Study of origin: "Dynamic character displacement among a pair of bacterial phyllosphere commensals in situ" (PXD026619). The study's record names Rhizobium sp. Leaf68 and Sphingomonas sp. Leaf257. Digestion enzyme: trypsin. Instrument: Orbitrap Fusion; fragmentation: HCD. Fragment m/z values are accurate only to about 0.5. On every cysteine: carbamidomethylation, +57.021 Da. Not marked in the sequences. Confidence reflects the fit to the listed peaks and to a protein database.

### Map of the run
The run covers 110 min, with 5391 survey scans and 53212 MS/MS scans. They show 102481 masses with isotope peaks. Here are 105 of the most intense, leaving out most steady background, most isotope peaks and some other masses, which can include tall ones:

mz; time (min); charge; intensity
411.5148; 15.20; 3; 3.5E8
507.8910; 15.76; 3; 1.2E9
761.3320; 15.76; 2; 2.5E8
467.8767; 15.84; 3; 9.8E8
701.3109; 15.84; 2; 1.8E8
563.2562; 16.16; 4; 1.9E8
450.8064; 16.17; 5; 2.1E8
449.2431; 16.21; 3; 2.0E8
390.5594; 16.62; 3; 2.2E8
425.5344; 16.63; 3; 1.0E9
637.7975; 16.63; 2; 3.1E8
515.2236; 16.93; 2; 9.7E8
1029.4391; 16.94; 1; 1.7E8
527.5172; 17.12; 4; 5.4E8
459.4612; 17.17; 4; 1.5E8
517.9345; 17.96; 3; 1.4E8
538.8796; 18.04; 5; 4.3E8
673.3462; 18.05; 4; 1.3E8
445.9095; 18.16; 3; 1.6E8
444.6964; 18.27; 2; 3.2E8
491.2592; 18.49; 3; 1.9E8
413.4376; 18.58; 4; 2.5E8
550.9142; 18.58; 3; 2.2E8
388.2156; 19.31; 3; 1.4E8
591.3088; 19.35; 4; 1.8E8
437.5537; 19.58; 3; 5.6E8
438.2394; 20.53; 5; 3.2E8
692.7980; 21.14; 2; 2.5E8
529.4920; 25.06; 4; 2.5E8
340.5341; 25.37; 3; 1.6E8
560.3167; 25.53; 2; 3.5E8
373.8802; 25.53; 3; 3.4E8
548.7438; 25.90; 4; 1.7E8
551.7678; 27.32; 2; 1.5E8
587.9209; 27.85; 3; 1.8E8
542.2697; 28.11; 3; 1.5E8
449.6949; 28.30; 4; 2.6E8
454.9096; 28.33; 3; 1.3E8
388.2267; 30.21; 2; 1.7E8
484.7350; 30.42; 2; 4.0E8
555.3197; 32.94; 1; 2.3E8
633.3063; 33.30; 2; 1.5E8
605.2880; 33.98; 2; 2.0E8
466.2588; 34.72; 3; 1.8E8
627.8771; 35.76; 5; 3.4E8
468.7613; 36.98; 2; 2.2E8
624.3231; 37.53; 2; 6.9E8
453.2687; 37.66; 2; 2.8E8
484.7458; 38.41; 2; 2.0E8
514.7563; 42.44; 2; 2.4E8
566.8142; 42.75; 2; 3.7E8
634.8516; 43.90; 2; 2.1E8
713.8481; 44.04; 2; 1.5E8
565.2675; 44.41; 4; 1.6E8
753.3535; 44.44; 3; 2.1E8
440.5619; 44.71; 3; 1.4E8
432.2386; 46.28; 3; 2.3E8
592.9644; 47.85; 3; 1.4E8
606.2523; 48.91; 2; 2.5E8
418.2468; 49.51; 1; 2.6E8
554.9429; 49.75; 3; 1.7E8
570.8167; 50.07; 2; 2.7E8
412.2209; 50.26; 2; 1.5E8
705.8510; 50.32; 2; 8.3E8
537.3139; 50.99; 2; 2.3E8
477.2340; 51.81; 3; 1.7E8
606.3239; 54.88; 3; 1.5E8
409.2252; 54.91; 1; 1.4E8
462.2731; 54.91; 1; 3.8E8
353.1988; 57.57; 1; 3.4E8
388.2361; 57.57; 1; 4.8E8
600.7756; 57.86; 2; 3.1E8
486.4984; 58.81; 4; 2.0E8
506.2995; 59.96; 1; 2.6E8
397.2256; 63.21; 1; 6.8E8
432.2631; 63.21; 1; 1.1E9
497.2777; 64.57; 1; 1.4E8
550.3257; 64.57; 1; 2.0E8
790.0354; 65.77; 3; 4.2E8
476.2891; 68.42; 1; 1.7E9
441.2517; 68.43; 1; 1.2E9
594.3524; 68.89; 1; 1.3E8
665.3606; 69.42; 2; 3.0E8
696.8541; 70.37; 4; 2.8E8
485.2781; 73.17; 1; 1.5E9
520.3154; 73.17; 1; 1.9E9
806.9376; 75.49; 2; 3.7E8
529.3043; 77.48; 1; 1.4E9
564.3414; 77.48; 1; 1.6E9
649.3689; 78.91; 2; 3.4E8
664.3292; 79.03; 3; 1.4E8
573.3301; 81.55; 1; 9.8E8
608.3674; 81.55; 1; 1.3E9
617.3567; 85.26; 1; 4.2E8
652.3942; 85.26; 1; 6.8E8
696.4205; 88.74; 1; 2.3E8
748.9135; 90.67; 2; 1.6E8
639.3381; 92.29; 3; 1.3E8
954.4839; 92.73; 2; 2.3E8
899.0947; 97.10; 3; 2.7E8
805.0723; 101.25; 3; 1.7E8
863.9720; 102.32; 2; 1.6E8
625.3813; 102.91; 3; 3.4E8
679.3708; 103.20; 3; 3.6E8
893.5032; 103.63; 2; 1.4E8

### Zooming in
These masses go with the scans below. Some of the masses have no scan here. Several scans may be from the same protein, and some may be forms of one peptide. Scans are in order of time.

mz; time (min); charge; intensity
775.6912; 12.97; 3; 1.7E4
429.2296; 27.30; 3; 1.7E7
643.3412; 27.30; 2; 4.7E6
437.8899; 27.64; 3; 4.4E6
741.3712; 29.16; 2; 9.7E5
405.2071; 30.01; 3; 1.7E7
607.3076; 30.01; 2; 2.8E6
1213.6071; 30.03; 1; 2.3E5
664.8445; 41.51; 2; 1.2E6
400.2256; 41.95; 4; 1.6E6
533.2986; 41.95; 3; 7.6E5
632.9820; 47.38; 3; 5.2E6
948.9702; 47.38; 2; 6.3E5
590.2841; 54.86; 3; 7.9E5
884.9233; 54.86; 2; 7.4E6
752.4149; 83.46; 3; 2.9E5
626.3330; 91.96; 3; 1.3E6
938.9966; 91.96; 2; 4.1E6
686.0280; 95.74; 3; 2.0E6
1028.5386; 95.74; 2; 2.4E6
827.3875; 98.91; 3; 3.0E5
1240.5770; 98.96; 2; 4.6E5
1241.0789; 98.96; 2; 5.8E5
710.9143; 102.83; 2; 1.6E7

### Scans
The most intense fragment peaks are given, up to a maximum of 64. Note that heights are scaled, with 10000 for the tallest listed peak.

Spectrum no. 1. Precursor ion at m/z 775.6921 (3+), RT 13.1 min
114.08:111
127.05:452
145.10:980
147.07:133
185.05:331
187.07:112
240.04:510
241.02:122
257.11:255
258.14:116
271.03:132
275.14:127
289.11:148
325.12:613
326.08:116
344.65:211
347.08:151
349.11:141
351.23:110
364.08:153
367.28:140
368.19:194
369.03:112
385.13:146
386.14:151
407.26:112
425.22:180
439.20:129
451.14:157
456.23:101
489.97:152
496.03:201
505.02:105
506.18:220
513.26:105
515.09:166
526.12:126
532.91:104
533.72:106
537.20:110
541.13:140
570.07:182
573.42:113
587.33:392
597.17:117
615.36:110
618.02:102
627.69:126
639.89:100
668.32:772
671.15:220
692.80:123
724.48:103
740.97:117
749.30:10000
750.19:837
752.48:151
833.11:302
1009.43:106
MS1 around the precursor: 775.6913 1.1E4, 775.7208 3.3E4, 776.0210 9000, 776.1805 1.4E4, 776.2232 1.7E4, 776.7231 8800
Peak identities: nothing assigned
Shortlist: no confident match

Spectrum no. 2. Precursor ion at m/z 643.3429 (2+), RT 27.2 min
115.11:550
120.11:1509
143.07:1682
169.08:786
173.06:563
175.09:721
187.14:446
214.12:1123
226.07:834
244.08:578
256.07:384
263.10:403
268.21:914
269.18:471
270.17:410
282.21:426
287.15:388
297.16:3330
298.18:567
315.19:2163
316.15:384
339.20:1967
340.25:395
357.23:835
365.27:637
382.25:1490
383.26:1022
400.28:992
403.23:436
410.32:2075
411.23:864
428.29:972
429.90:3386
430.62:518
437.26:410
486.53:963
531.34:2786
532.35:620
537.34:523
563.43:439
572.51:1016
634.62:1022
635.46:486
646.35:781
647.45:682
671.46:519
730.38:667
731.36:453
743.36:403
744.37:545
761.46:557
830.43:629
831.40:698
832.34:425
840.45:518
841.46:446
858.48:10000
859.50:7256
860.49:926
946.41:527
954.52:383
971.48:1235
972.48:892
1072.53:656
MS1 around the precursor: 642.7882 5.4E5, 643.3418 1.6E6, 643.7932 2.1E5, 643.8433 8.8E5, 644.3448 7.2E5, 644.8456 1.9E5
Peak identities: 531.34 is y4, 646.35 is y5 +D, 761.46 is y6 +D, 858.48 is y7 +P, 429.90 is y7++, 971.48 is y8 +L, 486.53 is y8++, 1072.53 is y9 +T, 572.51 is y10++ +A, 143.07 is b2 +AA, 214.12 is b3 +A, 315.19 is b4 +T, 428.29 is b5 +L, 743.36 is y6-H2O, 744.37 is y6-NH3, 840.45 is y7-H2O, 954.52 is y8-NH3, 297.16 is b4-H2O, 410.32 is b5-H2O, 115.11 is a2, 287.15 is a4, 400.28 is a5, 634.62 is parent-H2O++, 532.35 is y4 iso1, 972.48 is y8 iso1
Shortlist:
#1 AAATLPDDVREK: high

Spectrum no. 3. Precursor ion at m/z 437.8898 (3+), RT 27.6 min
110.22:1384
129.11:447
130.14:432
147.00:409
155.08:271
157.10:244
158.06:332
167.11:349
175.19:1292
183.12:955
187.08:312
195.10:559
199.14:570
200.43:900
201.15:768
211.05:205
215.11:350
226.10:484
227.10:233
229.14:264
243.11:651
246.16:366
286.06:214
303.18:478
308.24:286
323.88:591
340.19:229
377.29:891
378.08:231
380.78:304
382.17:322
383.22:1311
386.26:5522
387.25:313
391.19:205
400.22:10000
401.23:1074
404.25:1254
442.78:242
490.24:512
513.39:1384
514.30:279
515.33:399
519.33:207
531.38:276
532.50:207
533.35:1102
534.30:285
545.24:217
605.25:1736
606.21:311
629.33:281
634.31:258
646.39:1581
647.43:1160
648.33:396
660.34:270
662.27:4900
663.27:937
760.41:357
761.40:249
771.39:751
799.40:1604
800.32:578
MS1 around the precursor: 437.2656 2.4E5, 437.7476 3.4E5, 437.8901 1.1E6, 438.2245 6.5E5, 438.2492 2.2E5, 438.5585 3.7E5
Peak identities: 175.19 is y1 +R, 246.16 is y2 +A, 400.22 is y4 +PG, 513.39 is y5 +I, 386.26 is y11+++, 490.24 is b4, 605.25 is b5 +D, 662.27 is b6 +G, 799.40 is b7 +H, 157.10 is y1-H2O, 158.06 is y1-NH3, 229.14 is y2-NH3, 383.22 is y4-NH3, 129.11 is a1, 110.22 is imm(H), 401.23 is y4 iso1, 514.30 is y5 iso1, 606.21 is b5 iso1, 663.27 is b6 iso1, 800.32 is b7 iso1
Shortlist:
#1 RGFEDGHIPGAR: high

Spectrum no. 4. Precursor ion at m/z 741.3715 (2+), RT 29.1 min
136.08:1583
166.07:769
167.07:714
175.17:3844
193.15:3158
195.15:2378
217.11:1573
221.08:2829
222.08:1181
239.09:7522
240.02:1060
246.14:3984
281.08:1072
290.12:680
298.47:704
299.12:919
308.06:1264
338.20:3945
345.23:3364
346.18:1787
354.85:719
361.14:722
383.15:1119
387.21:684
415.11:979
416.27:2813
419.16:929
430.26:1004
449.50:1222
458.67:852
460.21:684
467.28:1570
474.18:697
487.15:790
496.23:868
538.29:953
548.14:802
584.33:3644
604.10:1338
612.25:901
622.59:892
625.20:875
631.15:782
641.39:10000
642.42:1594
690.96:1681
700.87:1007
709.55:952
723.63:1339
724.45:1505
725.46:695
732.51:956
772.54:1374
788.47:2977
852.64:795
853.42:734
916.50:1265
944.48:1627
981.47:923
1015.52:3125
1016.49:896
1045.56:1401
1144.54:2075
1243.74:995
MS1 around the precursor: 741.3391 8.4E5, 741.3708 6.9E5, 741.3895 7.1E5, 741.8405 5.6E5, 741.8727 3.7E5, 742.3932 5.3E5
Peak identities: 175.17 is y1 +R, 246.14 is y2 +A, 361.14 is y3 +D, 460.21 is y4 +V, 772.54 is y7 +AQI, 387.21 is y7++, 944.48 is y9 +GD, 1015.52 is y10 +A, 1144.54 is y11 +E, 1243.74 is y12 +V, 622.59 is y12++, 690.96 is y13++ +H, 239.09 is b2 +TH, 338.20 is b3 +V, 467.28 is b4 +E, 538.29 is b5 +A, 221.08 is b2-H2O, 732.51 is parent-H2O++, 1016.49 is y10 iso1
Shortlist:
#1 THVEAGDAQIVDAR: high

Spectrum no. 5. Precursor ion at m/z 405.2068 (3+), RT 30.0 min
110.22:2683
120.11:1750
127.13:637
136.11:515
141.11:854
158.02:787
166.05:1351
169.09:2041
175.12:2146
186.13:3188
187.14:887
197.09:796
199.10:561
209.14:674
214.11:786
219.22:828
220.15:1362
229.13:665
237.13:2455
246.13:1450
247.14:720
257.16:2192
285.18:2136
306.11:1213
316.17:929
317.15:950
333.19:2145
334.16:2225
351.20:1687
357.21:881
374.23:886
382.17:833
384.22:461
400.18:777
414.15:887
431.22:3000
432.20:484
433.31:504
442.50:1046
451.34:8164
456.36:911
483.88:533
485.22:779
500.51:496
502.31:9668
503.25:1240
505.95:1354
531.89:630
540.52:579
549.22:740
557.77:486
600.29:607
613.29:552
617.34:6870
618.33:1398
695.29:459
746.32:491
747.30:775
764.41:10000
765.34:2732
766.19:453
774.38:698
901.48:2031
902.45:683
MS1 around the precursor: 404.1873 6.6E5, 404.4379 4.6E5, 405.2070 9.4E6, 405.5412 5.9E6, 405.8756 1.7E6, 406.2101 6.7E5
Peak identities: 175.12 is y1 +R, 246.13 is y2 +A, 374.23 is y3 +Q, 431.22 is y4 +G, 502.31 is y5 +A, 617.34 is y6 +D, 764.41 is y7 +F, 901.48 is y8 +H, 451.34 is y8++, 557.77 is y10++ +NV, 214.11 is b2 +VN, 229.13 is y2-NH3, 600.29 is y6-NH3, 197.09 is b2-NH3, 433.31 is b4-NH3, 186.13 is a2, 285.18 is a3, 110.22 is imm(H), 120.11 is imm(F), 503.25 is y5 iso1, 618.33 is y6 iso1, 765.34 is y7 iso1, 902.45 is y8 iso1
Shortlist:
#1 VNVHFDAGQAR: high

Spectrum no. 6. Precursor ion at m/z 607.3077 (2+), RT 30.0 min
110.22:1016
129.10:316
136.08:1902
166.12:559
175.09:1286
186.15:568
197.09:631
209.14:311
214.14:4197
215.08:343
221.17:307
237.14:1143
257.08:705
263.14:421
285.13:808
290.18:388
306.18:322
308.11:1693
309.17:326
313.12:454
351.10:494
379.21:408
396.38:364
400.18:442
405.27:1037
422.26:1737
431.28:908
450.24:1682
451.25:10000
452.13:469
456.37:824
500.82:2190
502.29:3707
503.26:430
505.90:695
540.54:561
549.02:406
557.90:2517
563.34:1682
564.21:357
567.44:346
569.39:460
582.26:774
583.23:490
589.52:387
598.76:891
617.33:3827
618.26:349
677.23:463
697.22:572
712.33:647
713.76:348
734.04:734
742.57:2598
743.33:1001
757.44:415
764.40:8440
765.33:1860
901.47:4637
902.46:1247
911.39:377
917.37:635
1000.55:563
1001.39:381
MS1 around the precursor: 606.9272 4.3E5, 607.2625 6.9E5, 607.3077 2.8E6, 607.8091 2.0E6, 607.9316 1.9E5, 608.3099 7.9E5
The same neutral mass as scan 5, at another charge and at about the same time. The peaks in common include that scan's y1, y4, y5, y6, y7, y8, y8++ and y10++.
Peak identities: 175.09 is y1 +R, 431.28 is y4 +GQA, 502.29 is y5 +A, 617.33 is y6 +D, 764.40 is y7 +F, 901.47 is y8 +H, 451.25 is y8++, 1000.55 is y9 +V, 500.82 is y9++, 557.90 is y10++ +N, 214.14 is b2 +VN, 313.12 is b3 +V, 450.24 is b4 +H, 712.33 is b6 +FD, 197.09 is b2-NH3, 186.15 is a2, 285.13 is a3, 422.26 is a4, 569.39 is a5, 110.22 is imm(H), 503.26 is y5 iso1, 618.26 is y6 iso1, 765.33 is y7 iso1, 902.46 is y8 iso1, 1001.39 is y9 iso1
Shortlist:
#1 VNVHFDAGQAR: high

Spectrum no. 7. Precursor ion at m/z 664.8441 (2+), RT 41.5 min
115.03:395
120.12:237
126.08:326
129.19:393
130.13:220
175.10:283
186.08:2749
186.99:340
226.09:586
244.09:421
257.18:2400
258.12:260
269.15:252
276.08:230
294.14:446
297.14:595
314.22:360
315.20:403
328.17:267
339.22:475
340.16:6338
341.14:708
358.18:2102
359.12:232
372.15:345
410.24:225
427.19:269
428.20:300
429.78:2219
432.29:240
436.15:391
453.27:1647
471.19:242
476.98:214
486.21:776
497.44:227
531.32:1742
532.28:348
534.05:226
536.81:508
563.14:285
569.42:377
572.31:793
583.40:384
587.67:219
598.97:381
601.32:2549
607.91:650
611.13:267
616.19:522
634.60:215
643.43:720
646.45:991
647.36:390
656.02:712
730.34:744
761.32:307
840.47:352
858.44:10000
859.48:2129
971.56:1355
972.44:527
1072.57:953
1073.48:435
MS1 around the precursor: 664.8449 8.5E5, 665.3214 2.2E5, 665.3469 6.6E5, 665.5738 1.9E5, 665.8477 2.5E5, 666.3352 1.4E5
Relative to scan 2, the neutral mass is about 43.00 Da heavier. The peaks in common include that scan's y4, y5, y6, y7, y7++, y8, y9 and y10++. Shifted by that mass: that scan's b2 to 186.08, b3 to 257.18, b4 to 358.18, b5 to 471.19.
Peak identities: 276.08 is y2 +EK, 432.29 is y3 +R, 531.32 is y4 +V, 646.45 is y5 +D, 761.32 is y6 +D, 858.44 is y7 +P, 429.78 is y7++, 971.56 is y8 +L, 1072.57 is y9 +T, 536.81 is y9++, 572.31 is y10++ +A, 607.91 is y11++ +A, 115.03 is b1 +(+43.01)-A, 186.08 is b2 +A, 257.18 is b3 +A, 358.18 is b4 +T, 471.19 is b5 +L, 129.19 is y1-H2O, 840.47 is y7-H2O, 340.16 is b4-H2O, 453.27 is b5-H2O, 359.12 is b4 iso1, 532.28 is y4 iso1, 647.36 is y5 iso1, 859.48 is y7 iso1, 972.44 is y8 iso1, 1073.48 is y9 iso1
Shortlist:
#1 (+43.01)-AAATLPDDVREK: fairly high

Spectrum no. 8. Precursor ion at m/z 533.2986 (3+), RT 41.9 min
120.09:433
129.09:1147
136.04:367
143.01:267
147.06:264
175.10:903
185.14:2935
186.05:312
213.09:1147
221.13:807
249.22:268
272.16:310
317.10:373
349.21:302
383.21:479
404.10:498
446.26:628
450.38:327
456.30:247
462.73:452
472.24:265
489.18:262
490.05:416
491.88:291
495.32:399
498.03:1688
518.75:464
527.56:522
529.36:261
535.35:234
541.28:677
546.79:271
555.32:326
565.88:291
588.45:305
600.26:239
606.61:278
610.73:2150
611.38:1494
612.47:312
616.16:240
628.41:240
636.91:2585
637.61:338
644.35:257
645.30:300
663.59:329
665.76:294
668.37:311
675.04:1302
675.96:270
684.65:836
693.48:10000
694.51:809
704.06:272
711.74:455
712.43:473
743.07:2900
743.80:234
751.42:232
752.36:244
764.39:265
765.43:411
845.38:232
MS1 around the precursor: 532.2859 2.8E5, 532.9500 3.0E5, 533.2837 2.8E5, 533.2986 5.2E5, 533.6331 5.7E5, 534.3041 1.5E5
Peak identities: 175.10 is y1 +R, 317.10 is y3 +AA, 404.10 is y4 +S, 541.28 is y5 +H, 751.42 is y7 +PL, 498.03 is y9++ +RS, 555.32 is y10++ +D, 636.91 is y11++ +Y, 693.48 is y12++ +L, 743.07 is y13++ +V, 213.09 is b2 +IV, 185.14 is a2, 684.65 is y12-H2O++ or y12-NH3++, 136.04 is imm(Y)
Shortlist:
#1 IVLYDRSPLHSAAR: high

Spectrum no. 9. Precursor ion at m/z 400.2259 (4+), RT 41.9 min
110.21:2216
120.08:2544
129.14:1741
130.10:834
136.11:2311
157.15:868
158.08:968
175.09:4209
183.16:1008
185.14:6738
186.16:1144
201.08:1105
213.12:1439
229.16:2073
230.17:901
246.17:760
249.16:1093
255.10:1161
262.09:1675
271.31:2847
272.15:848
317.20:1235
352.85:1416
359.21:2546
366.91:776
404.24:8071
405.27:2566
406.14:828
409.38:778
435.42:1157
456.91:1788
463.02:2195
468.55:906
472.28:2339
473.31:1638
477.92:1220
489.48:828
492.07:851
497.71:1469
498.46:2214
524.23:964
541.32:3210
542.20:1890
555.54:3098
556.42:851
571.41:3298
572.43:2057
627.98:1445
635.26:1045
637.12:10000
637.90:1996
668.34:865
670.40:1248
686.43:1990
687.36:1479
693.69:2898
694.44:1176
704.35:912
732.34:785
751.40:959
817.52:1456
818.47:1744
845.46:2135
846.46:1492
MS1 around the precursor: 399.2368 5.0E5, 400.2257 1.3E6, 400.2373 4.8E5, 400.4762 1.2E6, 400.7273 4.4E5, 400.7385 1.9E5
Same neutral mass as scan 8, at another charge and at about the same time. Shared peaks include that scan's y3, y4, y5, y7, y9++, y10++, y11++ and y12++.
Peak identities: 175.09 is y1 +R, 246.17 is y2 +A, 317.20 is y3 +A, 404.24 is y4 +S, 541.32 is y5 +H, 271.31 is y5++, 751.40 is y7 +PL, 497.71 is y9++ +RS, 555.54 is y10++ +D, 637.12 is y11++ +Y, 693.69 is y12++ +L, 213.12 is b2 +IV, 157.15 is y1-H2O, 229.16 is y2-NH3, 524.23 is y5-NH3, 185.14 is a2, 732.34 is a6, 110.21 is imm(H), 136.11 is imm(Y), 405.27 is y4 iso1
Shortlist:
#1 IVLYDRSPLHSAAR: high

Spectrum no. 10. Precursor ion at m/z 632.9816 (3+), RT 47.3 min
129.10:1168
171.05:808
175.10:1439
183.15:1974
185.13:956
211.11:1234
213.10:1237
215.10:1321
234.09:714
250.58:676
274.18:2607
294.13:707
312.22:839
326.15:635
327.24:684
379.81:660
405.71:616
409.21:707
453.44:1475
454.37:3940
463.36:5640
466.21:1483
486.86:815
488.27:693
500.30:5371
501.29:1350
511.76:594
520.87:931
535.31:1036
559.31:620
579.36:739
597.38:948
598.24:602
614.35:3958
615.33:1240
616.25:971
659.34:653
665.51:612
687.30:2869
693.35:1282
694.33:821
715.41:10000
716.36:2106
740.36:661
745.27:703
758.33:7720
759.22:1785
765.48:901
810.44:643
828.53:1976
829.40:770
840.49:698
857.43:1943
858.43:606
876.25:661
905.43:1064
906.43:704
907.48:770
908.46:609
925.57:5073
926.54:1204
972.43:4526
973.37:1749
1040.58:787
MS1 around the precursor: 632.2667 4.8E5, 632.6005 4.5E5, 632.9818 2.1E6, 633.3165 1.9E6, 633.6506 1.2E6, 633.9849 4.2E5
Peak identities: 175.10 is y1 +R, 274.18 is y2 +V, 500.30 is y4 +PE, 614.35 is y5 +N, 715.41 is y6 +T, 828.53 is y7 +L, 925.57 is y8 +P, 463.36 is y8++, 1040.58 is y9 +D, 520.87 is y9++, 129.10 is b3++ +KAG, 687.30 is b7, 758.33 is b8 +A, 379.81 is b8++, 857.43 is b9 +V, 972.43 is b10 +D, 486.86 is b10++, 535.31 is b11++ +P, 810.44 is y7-H2O, 907.48 is y8-H2O, 511.76 is y9-H2O++, 183.15 is b2-NH3, 740.36 is b8-H2O, 659.34 is a7, 615.33 is y5 iso1, 716.36 is y6 iso1, 759.22 is b8 iso1, 829.40 is y7 iso1, 858.43 is b9 iso1, 926.54 is y8 iso1, 973.37 is b10 iso1
Shortlist:
#1 KAGDEDAAVDPLTNPEVR: high

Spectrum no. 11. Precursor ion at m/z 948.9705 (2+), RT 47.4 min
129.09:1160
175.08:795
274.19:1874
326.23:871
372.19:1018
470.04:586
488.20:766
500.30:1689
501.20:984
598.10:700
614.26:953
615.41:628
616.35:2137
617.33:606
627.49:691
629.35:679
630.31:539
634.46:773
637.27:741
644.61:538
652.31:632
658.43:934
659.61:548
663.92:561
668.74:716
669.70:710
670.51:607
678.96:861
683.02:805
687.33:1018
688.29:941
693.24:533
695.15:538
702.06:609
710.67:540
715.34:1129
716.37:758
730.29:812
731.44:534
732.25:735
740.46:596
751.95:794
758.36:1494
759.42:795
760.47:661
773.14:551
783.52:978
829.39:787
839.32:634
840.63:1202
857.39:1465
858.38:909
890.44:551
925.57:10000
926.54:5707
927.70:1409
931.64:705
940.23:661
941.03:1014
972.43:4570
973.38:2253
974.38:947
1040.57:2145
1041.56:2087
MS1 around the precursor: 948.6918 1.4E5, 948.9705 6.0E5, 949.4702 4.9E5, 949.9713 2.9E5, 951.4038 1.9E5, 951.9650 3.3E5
Same neutral mass as scan 10, at another charge and at about the same time. The peaks in common include that scan's b10, y1, y2, y4, y5, y6, y8 and y9.
Peak identities: 175.08 is y1 +R, 274.19 is y2 +V, 500.30 is y4 +PE, 614.26 is y5 +N, 715.34 is y6 +T, 925.57 is y8 +PL, 1040.57 is y9 +D, 372.19 is b4, 501.20 is b5 +E, 616.35 is b6 +D, 687.33 is b7 +A, 758.36 is b8 +A, 857.39 is b9 +V, 972.43 is b10 +D, 840.63 is y16-H2O++, 740.46 is b8-H2O, 839.32 is b9-H2O, 730.29 is a8, 829.39 is a9, 617.33 is b6 iso1, 759.42 is b8 iso1, 858.38 is b9 iso1, 926.54 is y8 iso1, 973.38 is b10 iso1
Shortlist:
#1 KAGDEDAAVDPLTNPEVR: high

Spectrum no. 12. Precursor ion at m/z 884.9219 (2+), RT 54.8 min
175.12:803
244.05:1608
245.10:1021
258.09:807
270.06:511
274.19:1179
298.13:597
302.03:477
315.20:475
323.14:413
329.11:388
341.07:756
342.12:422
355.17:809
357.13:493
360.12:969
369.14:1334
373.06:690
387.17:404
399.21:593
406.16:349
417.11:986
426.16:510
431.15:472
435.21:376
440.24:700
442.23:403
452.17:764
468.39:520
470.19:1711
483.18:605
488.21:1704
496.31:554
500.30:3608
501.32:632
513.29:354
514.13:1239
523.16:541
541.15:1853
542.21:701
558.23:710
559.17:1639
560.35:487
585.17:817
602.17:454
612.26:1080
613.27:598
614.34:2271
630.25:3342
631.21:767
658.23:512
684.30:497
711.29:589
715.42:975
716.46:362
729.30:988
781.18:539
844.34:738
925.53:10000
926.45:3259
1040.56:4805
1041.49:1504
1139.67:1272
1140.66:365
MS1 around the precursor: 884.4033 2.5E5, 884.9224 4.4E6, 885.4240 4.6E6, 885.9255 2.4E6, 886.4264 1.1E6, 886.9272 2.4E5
Against scan 10, this peptide measures about 128.09 Da lighter. Shared peaks include that scan's y1, y2, y4, y5, y6, y8 and y9. Moved by the same mass: that scan's b7 to 559.17 (b6 here), b8 to 630.25 (b7 here), b9 to 729.30 (b8 here), b10 to 844.34 (b9 here).
Peak identities: 175.12 is y1 +R, 274.19 is y2 +V, 500.30 is y4 +PE, 614.34 is y5 +N, 715.42 is y6 +T, 925.53 is y8 +PL, 1040.56 is y9 +D, 1139.67 is y10 +V, 244.05 is b3 +AGD, 373.06 is b4 +E, 488.21 is b5 +D, 559.17 is b6 +A, 630.25 is b7 +A, 729.30 is b8 +V, 844.34 is b9 +D, 483.18 is y4-NH3, 355.17 is b4-H2O, 470.19 is b5-H2O, 541.15 is b6-H2O, 612.26 is b7-H2O, 711.29 is b8-H2O, 602.17 is a7, 501.32 is y4 iso1, 560.35 is b6 iso1, 631.21 is b7 iso1, 716.46 is y6 iso1, 926.45 is y8 iso1, 1041.49 is y9 iso1, 1140.66 is y10 iso1
Shortlist:
#1 AGDEDAAVDPLTNPEVR: high

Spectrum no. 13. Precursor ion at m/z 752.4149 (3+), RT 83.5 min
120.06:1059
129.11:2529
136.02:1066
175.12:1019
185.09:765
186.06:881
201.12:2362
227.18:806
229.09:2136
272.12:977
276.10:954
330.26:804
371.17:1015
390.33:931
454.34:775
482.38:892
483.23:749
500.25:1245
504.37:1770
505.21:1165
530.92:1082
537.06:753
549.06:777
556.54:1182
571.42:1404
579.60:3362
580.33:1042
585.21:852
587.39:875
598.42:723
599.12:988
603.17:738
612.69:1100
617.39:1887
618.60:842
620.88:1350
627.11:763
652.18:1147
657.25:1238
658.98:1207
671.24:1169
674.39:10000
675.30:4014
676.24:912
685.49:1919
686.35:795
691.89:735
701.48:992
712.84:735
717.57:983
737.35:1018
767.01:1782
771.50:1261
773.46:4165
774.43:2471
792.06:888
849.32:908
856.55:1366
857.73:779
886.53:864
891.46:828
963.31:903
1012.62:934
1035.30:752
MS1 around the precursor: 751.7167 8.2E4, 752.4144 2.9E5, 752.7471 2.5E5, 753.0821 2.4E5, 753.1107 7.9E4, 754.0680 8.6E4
Peak identities: nothing assigned
Shortlist: not identified

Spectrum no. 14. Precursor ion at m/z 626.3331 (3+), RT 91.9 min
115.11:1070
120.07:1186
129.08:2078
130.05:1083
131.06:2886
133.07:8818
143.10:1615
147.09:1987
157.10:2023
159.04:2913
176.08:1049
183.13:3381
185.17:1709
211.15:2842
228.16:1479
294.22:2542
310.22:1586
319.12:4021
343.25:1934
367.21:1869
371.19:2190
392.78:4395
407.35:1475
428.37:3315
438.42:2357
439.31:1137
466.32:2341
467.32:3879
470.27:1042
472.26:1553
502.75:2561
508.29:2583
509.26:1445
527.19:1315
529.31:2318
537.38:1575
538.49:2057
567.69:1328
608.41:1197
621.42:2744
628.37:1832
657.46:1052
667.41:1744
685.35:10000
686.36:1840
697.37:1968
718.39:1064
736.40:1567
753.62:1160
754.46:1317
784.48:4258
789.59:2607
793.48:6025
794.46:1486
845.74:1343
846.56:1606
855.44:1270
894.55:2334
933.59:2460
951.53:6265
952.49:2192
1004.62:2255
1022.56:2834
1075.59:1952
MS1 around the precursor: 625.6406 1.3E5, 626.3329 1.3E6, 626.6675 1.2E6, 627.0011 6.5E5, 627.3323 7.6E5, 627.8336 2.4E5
Peak identities: 147.09 is y1 +K, 294.22 is y2 +F, 407.35 is y3 +L, 508.29 is y4 +T, 621.42 is y5 +I, 736.40 is y6 +D, 793.48 is y7 +G, 894.55 is y8 +T, 951.53 is y9 +G, 1022.56 is y10 +A, 159.04 is b2 +SA, 319.12 is b3 +C, 529.31 is b5 +PI, 628.37 is b6 +V, 784.48 is b8 +GV, 392.78 is b8++, 855.44 is b9 +A, 428.37 is b9++, 129.08 is y1-H2O, 718.39 is y6-H2O, 467.32 is y9-H2O++, 131.06 is a2, 685.35 is b7 or b15++, 120.07 is imm(F), 794.46 is y7 iso1, 952.49 is y9 iso1
Shortlist:
#1 SACPIVGVAAGTGDITLFK: high

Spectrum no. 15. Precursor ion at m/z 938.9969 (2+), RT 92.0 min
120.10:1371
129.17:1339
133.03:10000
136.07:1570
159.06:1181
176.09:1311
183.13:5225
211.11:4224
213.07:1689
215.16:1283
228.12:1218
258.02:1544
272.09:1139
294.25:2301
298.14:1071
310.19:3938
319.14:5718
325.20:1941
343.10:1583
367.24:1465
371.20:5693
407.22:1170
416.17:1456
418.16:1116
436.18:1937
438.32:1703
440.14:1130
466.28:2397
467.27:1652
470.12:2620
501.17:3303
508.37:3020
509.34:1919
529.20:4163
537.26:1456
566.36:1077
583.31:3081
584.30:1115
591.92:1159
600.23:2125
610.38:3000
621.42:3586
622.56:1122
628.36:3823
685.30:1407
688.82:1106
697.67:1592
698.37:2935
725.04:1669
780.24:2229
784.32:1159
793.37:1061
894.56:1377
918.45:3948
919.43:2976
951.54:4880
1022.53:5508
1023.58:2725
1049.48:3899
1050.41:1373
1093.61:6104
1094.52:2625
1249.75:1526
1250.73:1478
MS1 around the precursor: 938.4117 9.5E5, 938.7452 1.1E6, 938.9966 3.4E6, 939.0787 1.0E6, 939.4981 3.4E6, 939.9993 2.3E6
The same neutral mass as scan 14, in a different charge state and at about the same time. Recurring here: that scan's y2, y3, y4, y5, y7, y8, y9 and y10.
Peak identities: 294.25 is y2 +FK, 407.22 is y3 +L, 508.37 is y4 +T, 621.42 is y5 +I, 793.37 is y7 +GD, 894.56 is y8 +T, 951.54 is y9 +G, 1022.53 is y10 +A, 1093.61 is y11 +A, 1249.75 is y13 +GV, 780.24 is y16++ +PIV, 159.06 is b2 +SA, 319.14 is b3 +C, 416.17 is b4 +P, 529.20 is b5 +I, 628.36 is b6 +V, 685.30 is b7 +G, 784.32 is b8 +V, 129.17 is y1-H2O, 610.38 is b6-H2O, 120.10 is imm(F), 622.56 is y5 iso1, 1023.58 is y10 iso1, 1094.52 is y11 iso1, 1250.73 is y13 iso1
Shortlist:
#1 SACPIVGVAAGTGDITLFK: high

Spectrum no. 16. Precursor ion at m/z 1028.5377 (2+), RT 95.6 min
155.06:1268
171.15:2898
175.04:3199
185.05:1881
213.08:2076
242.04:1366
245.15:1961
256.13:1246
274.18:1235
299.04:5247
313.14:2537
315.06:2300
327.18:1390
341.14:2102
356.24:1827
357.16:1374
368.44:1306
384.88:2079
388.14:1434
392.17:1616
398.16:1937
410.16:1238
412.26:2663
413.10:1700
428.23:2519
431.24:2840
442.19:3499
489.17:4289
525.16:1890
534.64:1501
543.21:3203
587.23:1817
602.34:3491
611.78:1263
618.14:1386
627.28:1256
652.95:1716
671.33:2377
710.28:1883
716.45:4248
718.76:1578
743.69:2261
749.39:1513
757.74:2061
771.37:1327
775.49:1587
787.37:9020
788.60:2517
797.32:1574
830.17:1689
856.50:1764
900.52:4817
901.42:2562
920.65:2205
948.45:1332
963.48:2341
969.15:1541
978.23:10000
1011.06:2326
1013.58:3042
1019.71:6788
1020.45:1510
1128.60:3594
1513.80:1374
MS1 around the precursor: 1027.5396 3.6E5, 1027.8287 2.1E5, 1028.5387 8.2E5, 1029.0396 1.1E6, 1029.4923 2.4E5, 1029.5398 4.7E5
Peak identities: 175.04 is y1 +R, 274.18 is y2 +V, 388.14 is y3 +N, 489.17 is y4 +T, 602.34 is y5 +L, 716.45 is y6 +N, 787.37 is y7 +A, 900.52 is y8 +I, 1013.58 is y9 +L, 1128.60 is y10 +D, 1513.80 is y14, 978.23 is y19++, 256.13 is b3 +TPG, 327.18 is b4 +A, 428.23 is b5 +T, 543.21 is b6 +D, 671.33 is b7 +Q, 920.65 is y18-H2O++, 969.15 is y19-H2O++, 410.16 is b5-H2O, 525.16 is b6-H2O, 710.28 is b8-H2O, 797.32 is b9-H2O, 171.15 is a2, 1019.71 is parent-H2O++, 901.42 is y8 iso1
Shortlist:
#1 TPGATDQGSIDLIANLTNVR: high

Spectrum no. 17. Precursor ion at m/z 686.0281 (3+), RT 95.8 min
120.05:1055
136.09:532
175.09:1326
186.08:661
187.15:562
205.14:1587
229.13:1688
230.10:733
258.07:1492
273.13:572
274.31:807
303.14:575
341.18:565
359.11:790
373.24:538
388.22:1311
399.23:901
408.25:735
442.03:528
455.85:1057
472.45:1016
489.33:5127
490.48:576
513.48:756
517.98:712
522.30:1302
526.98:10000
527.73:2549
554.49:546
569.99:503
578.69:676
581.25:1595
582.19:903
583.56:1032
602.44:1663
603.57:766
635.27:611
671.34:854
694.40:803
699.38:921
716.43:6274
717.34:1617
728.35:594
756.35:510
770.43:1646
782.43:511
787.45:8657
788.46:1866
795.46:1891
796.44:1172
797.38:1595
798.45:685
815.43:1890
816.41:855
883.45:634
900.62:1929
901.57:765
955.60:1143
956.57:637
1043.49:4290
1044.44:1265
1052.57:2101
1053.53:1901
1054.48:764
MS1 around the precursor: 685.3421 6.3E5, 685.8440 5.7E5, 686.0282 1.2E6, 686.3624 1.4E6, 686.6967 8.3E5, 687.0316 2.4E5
Same neutral mass as scan 16, in a different charge state and at about the same time. Shared peaks include scan 16's y1, y2, y3, y4, y5, y6, y7 and y8.
Peak identities: 175.09 is y1 +R, 274.31 is y2 +V, 388.22 is y3 +N, 489.33 is y4 +T, 602.44 is y5 +L, 716.43 is y6 +N, 787.45 is y7 +A, 900.62 is y8 +I, 671.34 is b7, 728.35 is b8 +G, 815.43 is b9 +S, 1043.49 is b11 +ID, 522.30 is b11++, 635.27 is b13++ +LI, 699.38 is y6-NH3, 770.43 is y7-NH3, 797.38 is b9-H2O, 455.85 is b10-H2O++, 569.99 is b12-H2O++, 490.48 is y4 iso1, 603.57 is y5 iso1, 717.34 is y6 iso1, 788.46 is y7 iso1, 816.41 is b9 iso1, 901.57 is y8 iso1, 1044.44 is b11 iso1
Shortlist:
#1 TPGATDQGSIDLIANLTNVR: high

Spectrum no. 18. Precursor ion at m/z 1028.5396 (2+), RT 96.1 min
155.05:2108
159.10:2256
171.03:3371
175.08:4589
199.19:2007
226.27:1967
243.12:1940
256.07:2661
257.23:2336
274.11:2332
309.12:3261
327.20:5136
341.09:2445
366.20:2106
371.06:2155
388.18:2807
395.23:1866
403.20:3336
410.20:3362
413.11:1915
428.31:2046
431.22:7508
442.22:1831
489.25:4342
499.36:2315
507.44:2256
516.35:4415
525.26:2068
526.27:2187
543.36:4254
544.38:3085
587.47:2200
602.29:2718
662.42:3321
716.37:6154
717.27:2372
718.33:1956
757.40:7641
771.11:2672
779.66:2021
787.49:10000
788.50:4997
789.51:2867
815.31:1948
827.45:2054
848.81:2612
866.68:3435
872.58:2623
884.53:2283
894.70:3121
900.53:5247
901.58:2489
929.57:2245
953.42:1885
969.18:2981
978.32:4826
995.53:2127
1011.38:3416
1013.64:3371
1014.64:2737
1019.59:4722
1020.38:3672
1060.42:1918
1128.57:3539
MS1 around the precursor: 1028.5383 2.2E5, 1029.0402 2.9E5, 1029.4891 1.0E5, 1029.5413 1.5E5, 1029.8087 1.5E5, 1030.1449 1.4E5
The same neutral mass as scan 17, at another charge and at about the same time. Recurring here: that scan's y1, y2, y3, y4, y5, y6, y7 and y8.
Peak identities: 175.08 is y1 +R, 274.11 is y2 +V, 388.18 is y3 +N, 489.25 is y4 +T, 602.29 is y5 +L, 716.37 is y6 +N, 787.49 is y7 +A, 900.53 is y8 +I, 1013.64 is y9 +L, 1128.57 is y10 +D, 757.40 is y14++, 929.57 is y18++, 978.32 is y19++ +P, 199.19 is b2 +TP, 256.07 is b3 +G, 327.20 is b4 +A, 428.31 is b5 +T, 543.36 is b6 +D, 815.31 is b9 +QGS, 309.12 is b4-H2O, 410.20 is b5-H2O, 525.26 is b6-H2O, 171.03 is a2, 1019.59 is parent-H2O++, 717.27 is y6 iso1, 788.50 is y7 iso1, 901.58 is y8 iso1, 1014.64 is y9 iso1
Shortlist:
#1 TPGATDQGSIDLIANLTNVR: high

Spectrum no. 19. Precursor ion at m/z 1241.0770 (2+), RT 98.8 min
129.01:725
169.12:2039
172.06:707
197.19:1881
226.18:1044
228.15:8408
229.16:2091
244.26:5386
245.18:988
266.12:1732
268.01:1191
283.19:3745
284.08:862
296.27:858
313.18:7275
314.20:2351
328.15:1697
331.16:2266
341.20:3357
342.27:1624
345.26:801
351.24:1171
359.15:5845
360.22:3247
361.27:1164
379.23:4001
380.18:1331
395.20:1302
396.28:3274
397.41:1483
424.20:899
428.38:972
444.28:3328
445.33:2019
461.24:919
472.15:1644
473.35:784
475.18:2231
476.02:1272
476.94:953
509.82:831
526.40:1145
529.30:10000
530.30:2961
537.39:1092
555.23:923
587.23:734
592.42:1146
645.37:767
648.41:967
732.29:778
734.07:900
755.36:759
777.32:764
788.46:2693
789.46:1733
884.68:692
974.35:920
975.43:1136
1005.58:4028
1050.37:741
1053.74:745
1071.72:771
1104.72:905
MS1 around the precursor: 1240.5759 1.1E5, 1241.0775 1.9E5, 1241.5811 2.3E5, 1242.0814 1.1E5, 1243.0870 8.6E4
Peak identities: 244.26 is y2 +PK, 345.26 is y3 +T, 529.30 is y5 +PS, 788.46 is y8 +GSD, 974.35 is y9 +W, 228.15 is b3 +IGG, 341.20 is b4 +L, 472.15 is b5 +M, 129.01 is y1-H2O, 226.18 is y2-H2O, 328.15 is y3-NH3, 444.28 is a5, 975.43 is a10, 530.30 is y5 iso1, 789.46 is y8 iso1
Shortlist:
#1 IGGLMPVYDGSWTEWGSDPSTPK selected as M+1: fairly high

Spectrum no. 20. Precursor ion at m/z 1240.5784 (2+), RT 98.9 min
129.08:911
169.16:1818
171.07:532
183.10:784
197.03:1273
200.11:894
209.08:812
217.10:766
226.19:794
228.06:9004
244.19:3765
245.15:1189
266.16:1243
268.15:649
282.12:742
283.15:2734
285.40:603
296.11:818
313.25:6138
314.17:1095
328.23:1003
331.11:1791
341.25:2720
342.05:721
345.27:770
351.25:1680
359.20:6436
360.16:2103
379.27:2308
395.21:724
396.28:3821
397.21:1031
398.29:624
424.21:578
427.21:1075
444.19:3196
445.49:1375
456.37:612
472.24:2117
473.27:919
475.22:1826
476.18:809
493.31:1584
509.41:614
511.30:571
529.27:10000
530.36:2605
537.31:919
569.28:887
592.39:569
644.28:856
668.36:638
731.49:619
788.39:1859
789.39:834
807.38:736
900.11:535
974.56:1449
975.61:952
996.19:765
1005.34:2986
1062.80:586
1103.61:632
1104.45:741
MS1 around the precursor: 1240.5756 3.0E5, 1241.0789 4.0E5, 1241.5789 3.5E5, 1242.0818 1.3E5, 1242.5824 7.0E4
Peak identities: 244.19 is y2 +PK, 345.27 is y3 +T, 529.27 is y5 +PS, 644.28 is y6 +D, 731.49 is y7 +S, 788.39 is y8 +G, 974.56 is y9 +W, 1103.61 is y10 +E, 171.07 is b2 +IG, 228.06 is b3 +G, 341.25 is b4 +L, 472.24 is b5 +M, 569.28 is b6 +P, 668.36 is b7 +V, 129.08 is y1-H2O, 226.19 is y2-H2O, 328.23 is y3-NH3, 511.30 is y5-H2O, 200.11 is a3, 313.25 is a4, 444.19 is a5, 473.27 is b5 iso1, 530.36 is y5 iso1, 789.39 is y8 iso1, 975.61 is y9 iso1
Shortlist:
#1 IGGLMPVYDGSWTEWGSDPSTPK: high

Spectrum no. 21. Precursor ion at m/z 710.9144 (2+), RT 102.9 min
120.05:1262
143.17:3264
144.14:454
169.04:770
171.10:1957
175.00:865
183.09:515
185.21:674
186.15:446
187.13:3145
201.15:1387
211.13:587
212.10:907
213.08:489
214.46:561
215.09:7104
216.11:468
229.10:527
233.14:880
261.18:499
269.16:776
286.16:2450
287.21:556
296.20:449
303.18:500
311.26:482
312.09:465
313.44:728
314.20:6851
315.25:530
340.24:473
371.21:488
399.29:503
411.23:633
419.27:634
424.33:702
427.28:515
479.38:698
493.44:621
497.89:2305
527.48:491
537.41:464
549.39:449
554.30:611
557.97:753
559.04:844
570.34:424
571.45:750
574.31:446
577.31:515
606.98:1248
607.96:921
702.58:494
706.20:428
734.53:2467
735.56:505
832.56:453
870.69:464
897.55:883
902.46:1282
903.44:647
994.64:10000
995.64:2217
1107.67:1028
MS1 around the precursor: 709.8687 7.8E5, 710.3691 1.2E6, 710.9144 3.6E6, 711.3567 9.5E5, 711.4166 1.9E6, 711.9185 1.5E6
Peak identities: 175.00 is y1 +R, 571.45 is y5, 734.53 is y6 +Y, 897.55 is y7 +Y, 994.64 is y8 +P, 497.89 is y8++, 1107.67 is y9 +L, 215.09 is b2 +DV, 314.20 is b3 +V, 427.28 is b4 +L, 296.20 is b3-H2O, 832.56 is b7-H2O, 187.13 is a2, 286.16 is a3, 399.29 is a4, 735.56 is y6 iso1, 995.64 is y8 iso1
Shortlist:
#1 DVVLPYYIAIVR: high

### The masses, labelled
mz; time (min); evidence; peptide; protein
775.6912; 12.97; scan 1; unknown; -
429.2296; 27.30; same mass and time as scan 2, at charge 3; AAATLPDDVREK; Lipoprotein (A0ABU5LTX6)
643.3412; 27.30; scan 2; AAATLPDDVREK; Lipoprotein (A0ABU5LTX6)
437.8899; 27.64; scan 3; RGFEDGHIPGAR; Rhodanese domain-containing protein (A0A147IN90)
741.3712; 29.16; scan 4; THVEAGDAQIVDAR; Rhodanese domain-containing protein (A0A147IN90)
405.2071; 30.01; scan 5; VNVHFDAGQAR; Lipoprotein (A0ABU5LTX6)
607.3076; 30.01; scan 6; VNVHFDAGQAR; Lipoprotein (A0ABU5LTX6)
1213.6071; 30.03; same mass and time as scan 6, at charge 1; VNVHFDAGQAR; Lipoprotein (A0ABU5LTX6)
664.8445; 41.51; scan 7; (+43.01)-AAATLPDDVREK; Lipoprotein (A0ABU5LTX6)
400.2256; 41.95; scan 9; IVLYDRSPLHSAAR; Rhodanese domain-containing protein (A0A147IN90)
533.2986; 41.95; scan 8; IVLYDRSPLHSAAR; Rhodanese domain-containing protein (A0A147IN90)
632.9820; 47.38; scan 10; KAGDEDAAVDPLTNPEVR; Lipoprotein (A0ABU5LTX6)
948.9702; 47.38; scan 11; KAGDEDAAVDPLTNPEVR; Lipoprotein (A0ABU5LTX6)
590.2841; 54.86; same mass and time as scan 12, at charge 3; AGDEDAAVDPLTNPEVR; Lipoprotein (A0ABU5LTX6)
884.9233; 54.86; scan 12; AGDEDAAVDPLTNPEVR; Lipoprotein (A0ABU5LTX6)
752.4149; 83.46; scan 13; unknown; -
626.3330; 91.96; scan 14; SACPIVGVAAGTGDITLFK; a variant or close relative of Lipoprotein (A0ABU5LTX6)
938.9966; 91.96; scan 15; SACPIVGVAAGTGDITLFK; a variant or close relative of Lipoprotein (A0ABU5LTX6)
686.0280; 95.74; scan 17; TPGATDQGSIDLIANLTNVR; Lipoprotein (A0ABU5LTX6)
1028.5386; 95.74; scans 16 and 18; TPGATDQGSIDLIANLTNVR; Lipoprotein (A0ABU5LTX6)
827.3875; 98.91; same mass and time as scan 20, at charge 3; IGGLMPVYDGSWTEWGSDPSTPK; Rhodanese domain-containing protein (A0A147IN90)
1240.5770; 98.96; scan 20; IGGLMPVYDGSWTEWGSDPSTPK; Rhodanese domain-containing protein (A0A147IN90)
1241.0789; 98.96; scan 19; IGGLMPVYDGSWTEWGSDPSTPK selected as M+1; Rhodanese domain-containing protein (A0A147IN90)
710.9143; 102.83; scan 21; DVVLPYYIAIVR; Lipoprotein (A0ABU5LTX6)

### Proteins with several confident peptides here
- Scans 2, 5, 6, 7, 10, 11, 12, 14, 15, 16, 17, 18 and 21: 7 peptides of Lipoprotein (N4G62_15235, A0ABU5LTX6, Sphingomonas sanguinis) or of its close relatives.
- Scans 3, 4, 8, 9, 19 and 20: 4 peptides of Rhodanese domain-containing protein (SB4_15155, A0A147IN90, Sphingomonas sanguinis). These scans cover residues 38-49, 88-101, 162-175 and 255-277 of its 281 residues.